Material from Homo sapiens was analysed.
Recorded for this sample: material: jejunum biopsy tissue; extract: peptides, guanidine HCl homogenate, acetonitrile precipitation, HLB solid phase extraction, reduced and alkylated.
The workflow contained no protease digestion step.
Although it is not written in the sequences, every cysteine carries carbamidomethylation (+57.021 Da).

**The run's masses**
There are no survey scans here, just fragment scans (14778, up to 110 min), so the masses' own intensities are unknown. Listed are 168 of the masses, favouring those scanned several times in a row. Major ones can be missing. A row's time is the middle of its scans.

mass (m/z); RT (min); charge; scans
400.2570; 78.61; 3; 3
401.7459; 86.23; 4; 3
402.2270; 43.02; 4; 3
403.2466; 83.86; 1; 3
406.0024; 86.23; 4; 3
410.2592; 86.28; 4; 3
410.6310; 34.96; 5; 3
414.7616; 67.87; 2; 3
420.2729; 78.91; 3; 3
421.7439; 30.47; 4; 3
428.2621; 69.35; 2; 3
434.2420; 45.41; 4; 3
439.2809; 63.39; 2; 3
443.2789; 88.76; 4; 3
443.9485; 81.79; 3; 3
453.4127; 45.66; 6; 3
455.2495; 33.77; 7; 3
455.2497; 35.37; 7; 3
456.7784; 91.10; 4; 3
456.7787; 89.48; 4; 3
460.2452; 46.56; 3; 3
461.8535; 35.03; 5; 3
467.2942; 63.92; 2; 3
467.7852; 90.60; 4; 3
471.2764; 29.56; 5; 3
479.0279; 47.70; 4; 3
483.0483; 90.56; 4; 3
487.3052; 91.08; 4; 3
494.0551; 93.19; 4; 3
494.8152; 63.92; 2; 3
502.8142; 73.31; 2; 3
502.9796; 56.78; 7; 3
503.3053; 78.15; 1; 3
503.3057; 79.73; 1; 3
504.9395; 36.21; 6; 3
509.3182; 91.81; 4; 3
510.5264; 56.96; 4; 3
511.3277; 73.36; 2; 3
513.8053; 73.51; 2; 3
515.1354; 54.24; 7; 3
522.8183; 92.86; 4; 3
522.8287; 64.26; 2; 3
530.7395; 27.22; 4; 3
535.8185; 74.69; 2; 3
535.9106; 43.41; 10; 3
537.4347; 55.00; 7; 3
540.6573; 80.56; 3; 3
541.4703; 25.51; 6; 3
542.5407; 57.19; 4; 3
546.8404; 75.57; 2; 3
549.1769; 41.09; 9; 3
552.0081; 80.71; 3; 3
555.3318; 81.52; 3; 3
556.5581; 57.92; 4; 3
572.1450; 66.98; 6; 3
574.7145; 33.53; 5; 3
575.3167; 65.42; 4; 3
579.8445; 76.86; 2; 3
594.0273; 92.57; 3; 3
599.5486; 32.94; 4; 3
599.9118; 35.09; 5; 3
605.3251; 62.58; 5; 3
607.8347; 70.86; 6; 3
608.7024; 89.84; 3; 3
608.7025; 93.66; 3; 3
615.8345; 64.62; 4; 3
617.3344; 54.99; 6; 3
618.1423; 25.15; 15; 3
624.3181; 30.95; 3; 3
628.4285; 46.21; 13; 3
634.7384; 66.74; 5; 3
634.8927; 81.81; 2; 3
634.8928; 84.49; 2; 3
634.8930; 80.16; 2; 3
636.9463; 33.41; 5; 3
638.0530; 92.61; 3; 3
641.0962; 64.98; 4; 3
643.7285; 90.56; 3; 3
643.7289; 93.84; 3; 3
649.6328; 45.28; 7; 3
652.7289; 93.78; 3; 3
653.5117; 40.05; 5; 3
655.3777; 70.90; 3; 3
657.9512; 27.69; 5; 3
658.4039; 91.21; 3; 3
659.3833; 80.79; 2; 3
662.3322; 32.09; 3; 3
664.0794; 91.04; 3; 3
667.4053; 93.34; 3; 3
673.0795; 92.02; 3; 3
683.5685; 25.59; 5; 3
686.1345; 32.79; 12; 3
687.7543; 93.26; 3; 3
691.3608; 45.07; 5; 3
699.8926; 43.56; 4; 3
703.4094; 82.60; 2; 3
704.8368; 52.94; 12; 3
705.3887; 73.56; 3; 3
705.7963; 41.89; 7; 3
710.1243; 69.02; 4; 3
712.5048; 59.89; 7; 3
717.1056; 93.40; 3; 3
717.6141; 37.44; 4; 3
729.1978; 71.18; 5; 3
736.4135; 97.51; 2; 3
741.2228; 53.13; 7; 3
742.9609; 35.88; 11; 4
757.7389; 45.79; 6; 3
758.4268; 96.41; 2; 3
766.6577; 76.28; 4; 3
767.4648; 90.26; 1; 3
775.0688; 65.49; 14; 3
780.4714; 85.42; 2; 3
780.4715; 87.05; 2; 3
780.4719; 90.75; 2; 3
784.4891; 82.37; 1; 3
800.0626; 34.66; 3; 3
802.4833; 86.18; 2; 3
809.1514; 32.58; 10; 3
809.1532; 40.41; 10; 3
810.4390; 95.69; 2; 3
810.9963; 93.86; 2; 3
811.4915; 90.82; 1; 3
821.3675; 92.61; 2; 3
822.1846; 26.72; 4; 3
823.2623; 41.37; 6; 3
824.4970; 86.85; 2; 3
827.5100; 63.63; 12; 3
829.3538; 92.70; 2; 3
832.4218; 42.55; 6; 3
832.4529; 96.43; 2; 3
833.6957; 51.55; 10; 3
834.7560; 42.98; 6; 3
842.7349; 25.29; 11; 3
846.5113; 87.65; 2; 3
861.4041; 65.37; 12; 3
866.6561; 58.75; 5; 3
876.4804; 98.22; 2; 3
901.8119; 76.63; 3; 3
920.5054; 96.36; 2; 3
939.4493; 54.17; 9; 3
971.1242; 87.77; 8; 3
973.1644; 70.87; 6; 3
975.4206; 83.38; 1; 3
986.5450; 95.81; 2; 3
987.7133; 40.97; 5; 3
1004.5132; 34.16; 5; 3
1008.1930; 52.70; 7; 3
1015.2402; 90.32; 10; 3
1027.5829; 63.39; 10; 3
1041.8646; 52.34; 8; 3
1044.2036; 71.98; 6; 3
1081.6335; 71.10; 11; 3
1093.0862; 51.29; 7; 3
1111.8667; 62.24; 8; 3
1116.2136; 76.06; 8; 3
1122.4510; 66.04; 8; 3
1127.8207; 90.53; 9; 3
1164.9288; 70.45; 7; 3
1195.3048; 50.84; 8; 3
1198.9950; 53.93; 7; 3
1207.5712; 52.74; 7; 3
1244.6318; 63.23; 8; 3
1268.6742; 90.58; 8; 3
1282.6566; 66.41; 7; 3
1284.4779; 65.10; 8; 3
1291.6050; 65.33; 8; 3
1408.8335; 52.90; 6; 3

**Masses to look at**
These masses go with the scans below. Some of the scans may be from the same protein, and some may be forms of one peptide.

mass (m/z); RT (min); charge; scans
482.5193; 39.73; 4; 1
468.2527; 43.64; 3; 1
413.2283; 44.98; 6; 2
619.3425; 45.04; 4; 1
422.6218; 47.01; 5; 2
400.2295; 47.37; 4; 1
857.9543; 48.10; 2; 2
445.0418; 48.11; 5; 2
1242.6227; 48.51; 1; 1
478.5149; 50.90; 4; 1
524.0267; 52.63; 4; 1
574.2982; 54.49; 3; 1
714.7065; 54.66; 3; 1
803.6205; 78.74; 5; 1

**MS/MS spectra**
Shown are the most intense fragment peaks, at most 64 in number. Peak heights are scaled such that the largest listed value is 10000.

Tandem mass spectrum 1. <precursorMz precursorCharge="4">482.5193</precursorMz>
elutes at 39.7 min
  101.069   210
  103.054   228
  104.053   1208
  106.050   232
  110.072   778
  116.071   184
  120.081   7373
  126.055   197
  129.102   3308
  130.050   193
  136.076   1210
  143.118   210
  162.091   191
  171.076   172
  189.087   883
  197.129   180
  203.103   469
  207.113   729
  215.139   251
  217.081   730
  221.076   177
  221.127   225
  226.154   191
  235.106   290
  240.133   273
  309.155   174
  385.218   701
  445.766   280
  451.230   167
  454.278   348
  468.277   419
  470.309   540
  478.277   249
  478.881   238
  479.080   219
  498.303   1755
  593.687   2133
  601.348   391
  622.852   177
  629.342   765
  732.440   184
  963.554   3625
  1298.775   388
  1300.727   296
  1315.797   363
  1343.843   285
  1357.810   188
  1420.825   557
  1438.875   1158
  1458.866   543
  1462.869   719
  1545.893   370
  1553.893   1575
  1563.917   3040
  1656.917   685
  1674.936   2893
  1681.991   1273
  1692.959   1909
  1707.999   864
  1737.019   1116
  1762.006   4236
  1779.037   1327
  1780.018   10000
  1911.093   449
Proposed peptide: FSETFQKVKEKLKIDS
Confidence in the match: 0.90
Source protein: Apolipoprotein C-I (APOC1, P02654)
Peak labels: y1 106.050, imm. F 120.081, int. SE-CO 189.087, a2 207.113, int. SE 217.081, y2 221.076, b2 235.106, y11-NH3 1298.775, y11 1315.797, y12 1462.869, y13-H2O 1545.893, y13 1563.917, y14-H2O 1674.936, y14 1692.959, y15-H2O 1762.006, y15 1780.018

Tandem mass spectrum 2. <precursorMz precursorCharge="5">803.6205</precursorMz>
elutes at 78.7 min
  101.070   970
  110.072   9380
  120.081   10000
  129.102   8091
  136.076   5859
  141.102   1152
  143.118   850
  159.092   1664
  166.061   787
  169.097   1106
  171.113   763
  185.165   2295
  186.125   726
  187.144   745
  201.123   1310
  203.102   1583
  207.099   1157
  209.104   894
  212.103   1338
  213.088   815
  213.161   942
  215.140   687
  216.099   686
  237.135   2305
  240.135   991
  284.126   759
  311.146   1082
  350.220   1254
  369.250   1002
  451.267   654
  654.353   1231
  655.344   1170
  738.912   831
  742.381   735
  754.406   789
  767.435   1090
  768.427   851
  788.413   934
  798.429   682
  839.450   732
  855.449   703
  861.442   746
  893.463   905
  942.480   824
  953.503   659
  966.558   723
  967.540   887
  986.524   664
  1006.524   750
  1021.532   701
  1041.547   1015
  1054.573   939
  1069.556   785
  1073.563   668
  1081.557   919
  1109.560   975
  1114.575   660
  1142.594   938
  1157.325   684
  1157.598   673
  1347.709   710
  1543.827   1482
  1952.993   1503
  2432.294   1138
Proposed peptide: not identified

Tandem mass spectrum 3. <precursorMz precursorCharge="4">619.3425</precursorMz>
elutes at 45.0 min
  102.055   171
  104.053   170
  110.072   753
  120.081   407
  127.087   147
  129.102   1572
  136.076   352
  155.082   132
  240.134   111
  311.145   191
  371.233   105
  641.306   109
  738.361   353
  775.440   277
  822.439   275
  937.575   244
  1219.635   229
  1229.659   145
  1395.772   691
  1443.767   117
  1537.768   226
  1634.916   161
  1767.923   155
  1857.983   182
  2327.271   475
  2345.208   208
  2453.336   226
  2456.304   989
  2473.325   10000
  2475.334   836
Proposed peptide: PRKPPMDEKSLEEARKIFRF
Confidence in the match: 0.60
Source protein: Glutathione S-transferase A1 (GSTA1, P08263), if the peptide is right
Peak labels: imm. E 102.055, imm. M 104.053, imm. F 120.081, b7 822.439, y7 937.575, y11 1395.772, b13 1537.768, y13-H2O 1634.916, y14 1767.923

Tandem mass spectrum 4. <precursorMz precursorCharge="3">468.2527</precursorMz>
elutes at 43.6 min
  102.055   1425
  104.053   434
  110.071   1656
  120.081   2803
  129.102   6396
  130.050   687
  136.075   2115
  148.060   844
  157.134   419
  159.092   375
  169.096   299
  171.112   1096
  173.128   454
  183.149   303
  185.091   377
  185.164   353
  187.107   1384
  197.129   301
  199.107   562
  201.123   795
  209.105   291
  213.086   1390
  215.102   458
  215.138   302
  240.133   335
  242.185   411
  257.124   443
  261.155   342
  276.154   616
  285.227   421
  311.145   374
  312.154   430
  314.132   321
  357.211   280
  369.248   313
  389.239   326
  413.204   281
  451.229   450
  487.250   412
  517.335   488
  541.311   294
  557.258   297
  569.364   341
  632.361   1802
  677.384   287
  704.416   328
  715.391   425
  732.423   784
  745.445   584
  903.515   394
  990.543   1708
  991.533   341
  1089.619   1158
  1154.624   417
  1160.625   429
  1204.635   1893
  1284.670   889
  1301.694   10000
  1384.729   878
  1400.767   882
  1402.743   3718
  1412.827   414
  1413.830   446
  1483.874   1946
Proposed peptide: TPDVSSALDKLKE
Confidence in the match: 0.99
Source protein: Apolipoprotein C-I (APOC1, P02654)
Peak labels: imm. E 102.055, y1-H2O 130.050, y1 148.060, a2 171.112, b2 199.107, y2 276.154, int. PDV 312.154, b3 314.132, int. LDK 357.211, y3 389.239, b4 413.204, y4 517.335, int. PDVSSA 557.258, y5 632.361, y6 745.445, y8 903.515, y9 990.543, y10 1089.619, y11 1204.635, y12-NH3 1284.670, y12 1301.694, parent 1402.743

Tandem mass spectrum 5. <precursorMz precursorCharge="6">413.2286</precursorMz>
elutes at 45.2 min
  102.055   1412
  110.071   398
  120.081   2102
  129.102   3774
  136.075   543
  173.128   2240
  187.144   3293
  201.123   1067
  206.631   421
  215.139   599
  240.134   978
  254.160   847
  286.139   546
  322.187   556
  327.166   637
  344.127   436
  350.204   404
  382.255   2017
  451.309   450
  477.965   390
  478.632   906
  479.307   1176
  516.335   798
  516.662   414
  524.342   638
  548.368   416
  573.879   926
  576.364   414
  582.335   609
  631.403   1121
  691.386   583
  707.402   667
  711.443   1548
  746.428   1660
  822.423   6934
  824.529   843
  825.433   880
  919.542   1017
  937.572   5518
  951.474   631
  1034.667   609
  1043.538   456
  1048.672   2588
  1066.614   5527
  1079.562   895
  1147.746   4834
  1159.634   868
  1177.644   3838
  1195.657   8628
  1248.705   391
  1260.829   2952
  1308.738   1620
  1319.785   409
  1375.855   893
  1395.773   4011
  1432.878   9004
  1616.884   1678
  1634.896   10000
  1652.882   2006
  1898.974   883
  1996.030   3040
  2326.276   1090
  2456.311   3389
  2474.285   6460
Proposed peptide: PRKPPMDEKSLEEARKIFRF
Confidence in the match: 0.98
Source protein: Glutathione S-transferase A1 (GSTA1, P08263)
Peak labels: imm. E 102.055, imm. F 120.081, int. SL-CO 173.128, int. SL 201.123, b2 254.160, y2 322.187, int. PMD 344.127, b3 382.255, b4 479.307, a5 548.368, b5 576.364, y4 582.335, b6 707.402, b7 822.423, y7 937.572, b8 951.474, y8 1066.614, b9 1079.562, y9-H2O 1177.644, y9 1195.657, y10 1308.738, y11 1395.773, y13-H2O 1634.896, y15 1898.974, y16 1996.030

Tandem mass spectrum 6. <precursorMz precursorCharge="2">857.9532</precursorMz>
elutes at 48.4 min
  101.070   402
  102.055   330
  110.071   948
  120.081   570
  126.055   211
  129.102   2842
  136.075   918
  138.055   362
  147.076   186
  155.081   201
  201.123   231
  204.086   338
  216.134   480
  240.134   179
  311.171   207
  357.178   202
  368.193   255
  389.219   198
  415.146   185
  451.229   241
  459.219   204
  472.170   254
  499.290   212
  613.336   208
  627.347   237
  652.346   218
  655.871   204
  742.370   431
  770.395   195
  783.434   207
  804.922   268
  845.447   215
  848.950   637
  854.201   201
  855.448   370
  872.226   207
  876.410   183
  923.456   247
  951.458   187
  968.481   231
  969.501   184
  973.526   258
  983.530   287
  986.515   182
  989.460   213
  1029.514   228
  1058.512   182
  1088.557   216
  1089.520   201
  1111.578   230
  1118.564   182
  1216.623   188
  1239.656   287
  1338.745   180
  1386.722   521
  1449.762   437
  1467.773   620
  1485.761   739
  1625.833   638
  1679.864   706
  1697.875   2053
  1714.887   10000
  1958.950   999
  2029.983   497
Proposed peptide: (ac)-ASKGLQDLKQQVEGTA
Confidence in the match: 0.99
Source protein: Adipogenesis regulatory factor (ADIRF, Q15847)
Peak labels: imm. Q 101.070, imm. E 102.055, b3-H2O 311.171, b4-H2O 368.193, b5 499.290, b6 627.347, b7 742.370, b15-NH3++ 804.922, parent-H2O++ 848.950, b8 855.448, y9 973.526, y10 1088.557, y11 1216.623, b11 1239.656, b12 1338.745, y13 1386.722, b13-H2O 1449.762, b13 1467.773, b15 1625.833, parent 1714.887

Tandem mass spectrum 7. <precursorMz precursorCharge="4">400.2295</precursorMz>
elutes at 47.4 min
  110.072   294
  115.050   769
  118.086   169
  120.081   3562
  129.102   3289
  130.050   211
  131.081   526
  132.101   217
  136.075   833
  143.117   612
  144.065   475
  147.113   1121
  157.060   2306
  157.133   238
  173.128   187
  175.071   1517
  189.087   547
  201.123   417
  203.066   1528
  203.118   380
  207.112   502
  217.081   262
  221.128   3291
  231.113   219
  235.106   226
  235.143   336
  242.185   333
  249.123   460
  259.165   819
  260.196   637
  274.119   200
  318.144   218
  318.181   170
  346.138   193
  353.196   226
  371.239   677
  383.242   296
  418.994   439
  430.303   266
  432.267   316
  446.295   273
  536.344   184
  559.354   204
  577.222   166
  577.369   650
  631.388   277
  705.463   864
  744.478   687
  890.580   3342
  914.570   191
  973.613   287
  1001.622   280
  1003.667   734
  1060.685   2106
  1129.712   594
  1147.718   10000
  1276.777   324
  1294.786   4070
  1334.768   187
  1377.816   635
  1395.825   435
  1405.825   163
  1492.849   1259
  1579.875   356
Proposed peptide: SDTFSGIGKKFGLLK
Confidence in the match: 0.99
Source protein: Adipogenesis regulatory factor (ADIRF, Q15847)
Peak labels: imm. F 120.081, y1-H2O 129.102, y1 147.113, a2 175.071, int. DT-CO 189.087, b2 203.066, int. FS-CO 207.112, int. DT 217.081, int. TF-CO 221.128, int. TF-H2O 231.113, int. FS 235.106, y2-H2O 242.185, int. TF 249.123, y2 260.196, int. FGL 318.181, y11+++ 383.242, y4 430.303, y12+++ 432.267, b6-H2O 577.222, y5 577.369, y6 705.463, y8 890.580, y9 1003.667, y10 1060.685, y11-H2O 1129.712, y11 1147.718, y12-H2O 1276.777, y12 1294.786, y13-H2O 1377.816, y13 1395.825, y14-H2O 1492.849

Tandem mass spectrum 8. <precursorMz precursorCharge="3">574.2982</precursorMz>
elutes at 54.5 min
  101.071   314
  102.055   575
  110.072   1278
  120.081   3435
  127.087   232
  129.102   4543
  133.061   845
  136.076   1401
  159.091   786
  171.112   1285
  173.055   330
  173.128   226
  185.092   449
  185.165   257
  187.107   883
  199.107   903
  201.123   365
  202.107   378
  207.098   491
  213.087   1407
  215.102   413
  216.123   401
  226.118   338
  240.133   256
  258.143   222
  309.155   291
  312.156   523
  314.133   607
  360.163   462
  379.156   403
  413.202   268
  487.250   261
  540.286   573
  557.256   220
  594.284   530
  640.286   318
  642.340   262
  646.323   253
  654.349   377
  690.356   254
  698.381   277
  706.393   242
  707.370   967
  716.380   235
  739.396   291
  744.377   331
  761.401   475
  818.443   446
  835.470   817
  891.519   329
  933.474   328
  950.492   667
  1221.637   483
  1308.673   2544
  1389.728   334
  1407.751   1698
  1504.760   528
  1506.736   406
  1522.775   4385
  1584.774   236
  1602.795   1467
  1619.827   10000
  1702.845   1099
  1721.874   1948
Relative to scan 4, the neutral mass is about 318.14 Da heavier. Recurring here: scan 4's b2, b3 and b4. Moved by the same mass: that scan's y2 to 594.284 (y5 here), y3 to 707.370 (y6 here), y4 to 835.470 (y7 here), y5 to 950.492 (y8 here), y8 to 1221.637 (y11 here).
Proposed peptide: TPDVSSALDKLKEFGN
Confidence in the match: 0.99
Source protein: Apolipoprotein C-I (APOC1, P02654)
Peak labels: imm. E 102.055, imm. F 120.081, y1 133.061, a2 171.112, y2-NH3 173.055, int. PD-CO 185.092, int. VS 187.107, b2 199.107, int. PD 213.087, int. DV 215.102, int. KE-H2O 240.133, int. KE 258.143, int. PDV 312.156, b3 314.133, b4 413.202, int. PDVSSA 557.256, y5 594.284, b7-H2O 640.286, y12-NH3++ 646.323, y6-NH3 690.356, y6 707.370, y7-NH3 818.443, y7 835.470, y8-NH3 933.474, y8 950.492, y11 1221.637, y12 1308.673, y13-H2O 1389.728, y13 1407.751, y14-H2O 1504.760, y14 1522.775, y15-NH3 1602.795, y15 1619.827

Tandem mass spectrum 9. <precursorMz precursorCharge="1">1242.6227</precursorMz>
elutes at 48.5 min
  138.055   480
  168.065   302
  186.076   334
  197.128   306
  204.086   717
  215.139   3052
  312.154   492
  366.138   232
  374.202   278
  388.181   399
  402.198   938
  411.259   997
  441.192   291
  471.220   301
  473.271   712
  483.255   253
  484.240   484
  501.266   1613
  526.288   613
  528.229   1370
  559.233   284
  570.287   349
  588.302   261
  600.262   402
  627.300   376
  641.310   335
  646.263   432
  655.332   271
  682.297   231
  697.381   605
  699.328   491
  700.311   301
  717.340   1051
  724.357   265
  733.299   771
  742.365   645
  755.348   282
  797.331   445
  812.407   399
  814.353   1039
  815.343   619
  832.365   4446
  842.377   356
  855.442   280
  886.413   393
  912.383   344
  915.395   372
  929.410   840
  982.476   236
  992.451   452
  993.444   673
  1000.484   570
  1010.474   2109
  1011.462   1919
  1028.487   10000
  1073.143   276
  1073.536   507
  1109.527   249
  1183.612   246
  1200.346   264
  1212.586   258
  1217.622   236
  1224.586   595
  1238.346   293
Proposed peptide: VSSNISEDPVPV
Confidence in the match: 0.99
Source protein: VIP peptides (VIP, P01282)
Peak labels: y2-H2O 197.128, y2 215.139, int. DPV 312.154, b4 388.181, int. SSNI 402.198, y4 411.259, a5 473.271, b5 501.266, y5 526.288, b6-H2O 570.287, b6 588.302, y6 655.332, b7-H2O 699.328, b7-NH3 700.311, b7 717.340, y7-H2O 724.357, y7 742.365, b8-H2O 814.353, b8-NH3 815.343, b8 832.365, y8 855.442, b9-NH3 912.383, b9 929.410, b10-H2O 1010.474, b10-NH3 1011.462, b10 1028.487

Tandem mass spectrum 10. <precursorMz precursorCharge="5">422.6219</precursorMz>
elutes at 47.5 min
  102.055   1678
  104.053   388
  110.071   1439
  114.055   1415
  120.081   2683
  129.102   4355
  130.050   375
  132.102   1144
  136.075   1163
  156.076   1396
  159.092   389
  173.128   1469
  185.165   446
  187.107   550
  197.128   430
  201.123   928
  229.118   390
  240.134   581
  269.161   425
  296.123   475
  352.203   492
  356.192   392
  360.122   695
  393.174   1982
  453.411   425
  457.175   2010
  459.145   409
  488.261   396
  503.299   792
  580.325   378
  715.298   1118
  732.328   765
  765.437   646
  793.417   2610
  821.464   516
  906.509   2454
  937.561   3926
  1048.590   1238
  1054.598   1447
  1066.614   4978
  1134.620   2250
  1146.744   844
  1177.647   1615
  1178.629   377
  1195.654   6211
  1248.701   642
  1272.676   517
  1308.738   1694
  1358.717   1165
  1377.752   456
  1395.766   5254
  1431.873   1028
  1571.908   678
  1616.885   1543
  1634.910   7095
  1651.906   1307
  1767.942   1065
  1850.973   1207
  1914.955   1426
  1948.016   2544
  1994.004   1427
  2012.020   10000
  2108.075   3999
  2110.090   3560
Relative to scan 5, this peptide measures about 365.25 Da lighter. Recurring here: scan 5's y7, y8, y9, y10 and y11. Moved by the same mass: scan 5's b7 to 457.175 (b4 here).
Proposed peptide: PPM(ox)DEKSLEEARKIFRF
Confidence in the match: 0.95
Source protein: Glutathione S-transferase A1 (GSTA1, P08263) (or a close relative)
Peak labels: imm. E 102.055, imm. M 104.053, imm. F 120.081, int. SL-CO 173.128, int. SL 201.123, int. PM(ox)D 360.122, b4-CH4SO 393.174, b4 457.175, y7 937.561, y8-H2O 1048.590, y8 1066.614, y9-H2O 1177.647, y9-NH3 1178.629, y9 1195.654, y10 1308.738, y11-H2O 1377.752, y11 1395.766, y13-H2O 1634.910, y14 1767.942, y15-CH4SO 1850.973, y15 1914.955, y16-CH4SO 1948.016, y16-H2O 1994.004, y16 2012.020

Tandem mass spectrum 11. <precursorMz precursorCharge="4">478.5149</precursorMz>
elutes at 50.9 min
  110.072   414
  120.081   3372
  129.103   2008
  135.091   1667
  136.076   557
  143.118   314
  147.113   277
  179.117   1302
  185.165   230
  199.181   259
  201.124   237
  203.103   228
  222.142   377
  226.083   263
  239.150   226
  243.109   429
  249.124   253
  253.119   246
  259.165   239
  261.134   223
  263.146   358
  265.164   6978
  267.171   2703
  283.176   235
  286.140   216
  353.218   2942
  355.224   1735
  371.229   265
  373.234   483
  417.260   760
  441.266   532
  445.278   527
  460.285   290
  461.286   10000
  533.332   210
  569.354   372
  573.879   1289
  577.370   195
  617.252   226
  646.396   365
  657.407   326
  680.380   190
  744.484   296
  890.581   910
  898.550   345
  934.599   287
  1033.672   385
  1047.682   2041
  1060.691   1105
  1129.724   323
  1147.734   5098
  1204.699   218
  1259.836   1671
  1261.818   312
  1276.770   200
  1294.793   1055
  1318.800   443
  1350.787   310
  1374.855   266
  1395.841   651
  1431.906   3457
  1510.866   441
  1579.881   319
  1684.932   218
Against scan 7, the neutral mass is about 313.14 Da heavier. Shared peaks include scan 7's y1, y5, y8, y10, y12 and y13.
Proposed peptide: NQASDTFSGIGKKFGLLK
Confidence in the match: 0.99
Source protein: Adipogenesis regulatory factor (ADIRF, Q15847)
Peak labels: imm. F 120.081, y1-H2O 129.103, y1 147.113, b2-NH3 226.083, b2 243.109, int. GKKF 461.286, y5 577.370, b6 617.252, y8 890.581, y10 1060.691, y12-H2O 1276.770, y12 1294.793, y13 1395.841, y14 1510.866, y15-H2O 1579.881

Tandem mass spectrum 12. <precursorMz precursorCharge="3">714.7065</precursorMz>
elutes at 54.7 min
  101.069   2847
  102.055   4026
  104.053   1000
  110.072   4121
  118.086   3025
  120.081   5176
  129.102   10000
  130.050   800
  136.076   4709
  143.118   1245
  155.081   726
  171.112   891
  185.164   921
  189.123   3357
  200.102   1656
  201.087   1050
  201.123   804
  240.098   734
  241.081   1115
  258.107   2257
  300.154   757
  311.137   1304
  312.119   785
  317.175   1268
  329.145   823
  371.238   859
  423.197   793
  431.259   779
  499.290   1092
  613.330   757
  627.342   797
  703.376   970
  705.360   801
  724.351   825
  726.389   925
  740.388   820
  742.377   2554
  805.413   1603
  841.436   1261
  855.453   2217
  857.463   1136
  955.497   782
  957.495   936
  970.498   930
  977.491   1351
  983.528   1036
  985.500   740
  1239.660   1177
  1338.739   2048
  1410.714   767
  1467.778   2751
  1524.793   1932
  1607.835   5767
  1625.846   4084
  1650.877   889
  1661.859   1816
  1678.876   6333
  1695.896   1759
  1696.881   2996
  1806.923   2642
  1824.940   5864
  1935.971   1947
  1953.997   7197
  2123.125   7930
Relative to scan 6, the neutral mass is about 427.21 Da heavier. Recurring here: scan 6's b5, b6, b7, b8, b11, b12, b13 and b15.
Proposed peptide: (ac)-ASKGLQDLKQQVEGTAQEAV
Confidence in the match: 0.98
Source protein: Adipogenesis regulatory factor (ADIRF, Q15847)
Peak labels: imm. Q 101.069, imm. E 102.055, y1 118.086, y2-H2O 171.112, y2 189.123, int. AQ 200.102, b2 201.087, int. QE-H2O 240.098, int. QE 258.107, y3-H2O 300.154, int. AQE-H2O 311.137, int. AQE 329.145, b5 499.290, b6 627.342, b7-H2O 724.351, b7 742.377, b8 855.453, b18++ 977.491, b11 1239.660, b12 1338.739, b13 1467.778, b14 1524.793, b15-H2O 1607.835, b15 1625.846, b16-H2O 1678.876, b16 1696.881, b17-H2O 1806.923, b17 1824.940, b18-H2O 1935.971, b18 1953.997

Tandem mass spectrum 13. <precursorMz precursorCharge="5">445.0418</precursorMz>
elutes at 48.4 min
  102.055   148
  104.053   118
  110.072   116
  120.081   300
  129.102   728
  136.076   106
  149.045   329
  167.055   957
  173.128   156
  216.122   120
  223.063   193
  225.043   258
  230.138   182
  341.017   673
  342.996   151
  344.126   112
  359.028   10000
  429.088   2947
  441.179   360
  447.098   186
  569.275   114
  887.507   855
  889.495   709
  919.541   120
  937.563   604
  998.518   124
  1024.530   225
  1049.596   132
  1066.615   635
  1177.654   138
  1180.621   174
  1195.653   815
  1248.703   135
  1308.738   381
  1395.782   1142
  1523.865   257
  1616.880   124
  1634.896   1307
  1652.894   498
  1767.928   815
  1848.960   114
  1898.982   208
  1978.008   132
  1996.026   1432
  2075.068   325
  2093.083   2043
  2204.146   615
Compared with scan 5, this peptide measures about 253.16 Da lighter. The peaks in common include that scan's y7, y8, y9, y10, y11, y15 and y16. Shifted by that mass: scan 5's b7 to 569.275 (b5 here).
Proposed peptide: KPPMDEKSLEEARKIFRF
Confidence in the match: 0.99
Source protein: Glutathione S-transferase A1 (GSTA1, P08263) (or a close relative)
Peak labels: imm. E 102.055, imm. M 104.053, imm. F 120.081, int. PMD 344.126, int. PPMD 441.179, b5 569.275, y7 937.563, y16++ 998.518, y8-NH3 1049.596, y8 1066.615, y9-H2O 1177.654, y9 1195.653, y10 1308.738, y11 1395.782, y12 1523.865, y13-H2O 1634.896, y13 1652.894, y14 1767.928, y15 1898.982, y16-H2O 1978.008, y16 1996.026, y17-H2O 2075.068, y17 2093.083

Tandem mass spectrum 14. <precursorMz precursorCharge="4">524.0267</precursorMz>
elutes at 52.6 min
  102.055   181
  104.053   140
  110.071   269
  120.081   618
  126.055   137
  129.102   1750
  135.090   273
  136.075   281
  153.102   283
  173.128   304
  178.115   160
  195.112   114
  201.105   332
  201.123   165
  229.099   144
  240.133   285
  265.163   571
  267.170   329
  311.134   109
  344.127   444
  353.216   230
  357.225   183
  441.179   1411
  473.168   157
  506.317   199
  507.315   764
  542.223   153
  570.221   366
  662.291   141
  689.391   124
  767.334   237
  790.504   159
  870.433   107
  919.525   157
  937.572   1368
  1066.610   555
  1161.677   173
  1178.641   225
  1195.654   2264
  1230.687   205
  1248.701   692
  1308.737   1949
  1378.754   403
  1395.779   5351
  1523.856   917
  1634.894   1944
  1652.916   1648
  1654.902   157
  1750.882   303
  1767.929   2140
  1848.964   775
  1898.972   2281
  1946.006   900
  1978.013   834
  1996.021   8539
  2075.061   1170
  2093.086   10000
Against scan 10, the neutral mass is about 16.00 Da lighter. Recurring here: that scan's y7, y8, y9, y10, y11 and y14. Moved by the same mass: scan 10's b4 to 441.179, y15 to 1898.972, y16 to 1996.021.
Proposed peptide: PPMDEKSLEEARKIFRF
Confidence in the match: 0.99
Source protein: Glutathione S-transferase A1 (GSTA1, P08263) (or a close relative)
Peak labels: imm. E 102.055, imm. M 104.053, imm. F 120.081, int. SL-CO 173.128, b2 195.112, int. PM-CO 201.105, int. SL 201.123, int. PM 229.099, int. PMD 344.127, b4 441.179, int. PMDE 473.168, a5 542.223, b5 570.221, b7-H2O 767.334, y7 937.572, y8 1066.610, y9 1195.654, y10 1308.737, y11-NH3 1378.754, y11 1395.779, y12 1523.856, y13-H2O 1634.894, y13 1652.916, y14 1767.929, y15 1898.972, y16-H2O 1978.013, y16 1996.021, parent 2093.086

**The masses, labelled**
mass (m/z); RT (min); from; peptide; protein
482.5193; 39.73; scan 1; FSETFQKVKEKLKIDS; APOC1
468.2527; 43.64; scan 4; TPDVSSALDKLKE; APOC1
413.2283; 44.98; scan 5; PRKPPMDEKSLEEARKIFRF; GSTA1
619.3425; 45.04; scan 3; PRKPPMDEKSLEEARKIFRF (uncertain); GSTA1, if the peptide is right
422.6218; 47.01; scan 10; PPM(ox)DEKSLEEARKIFRF; GSTA1 (or a close relative)
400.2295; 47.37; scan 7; SDTFSGIGKKFGLLK; ADIRF
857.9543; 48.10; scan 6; (ac)-ASKGLQDLKQQVEGTA; ADIRF
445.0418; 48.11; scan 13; KPPMDEKSLEEARKIFRF; GSTA1 (or a close relative)
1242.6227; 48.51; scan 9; VSSNISEDPVPV; VIP
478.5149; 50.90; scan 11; NQASDTFSGIGKKFGLLK; ADIRF
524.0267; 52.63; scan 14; PPMDEKSLEEARKIFRF; GSTA1 (or a close relative)
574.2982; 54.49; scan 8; TPDVSSALDKLKEFGN; APOC1
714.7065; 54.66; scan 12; (ac)-ASKGLQDLKQQVEGTAQEAV; ADIRF
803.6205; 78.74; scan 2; unassigned; -

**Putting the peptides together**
- Scans 1, 4 and 8: 3 peptides of Apolipoprotein C-I (APOC1, P02654). These scans cover residues 27-42 and 68-83 of its 83 residues.
- Scans 5, 10, 13 and 14: 3 peptides of Glutathione S-transferase A1 (GSTA1, P08263). These scans cover residues 203-222 of its 222 residues. 2 of the peptides could also come from a close relative. Scan 3 may belong here too.
- Scans 6, 7, 11 and 12: 4 peptides of Adipogenesis regulatory factor (ADIRF, Q15847). These scans cover residues 2-21 and 59-76 of its 76 residues.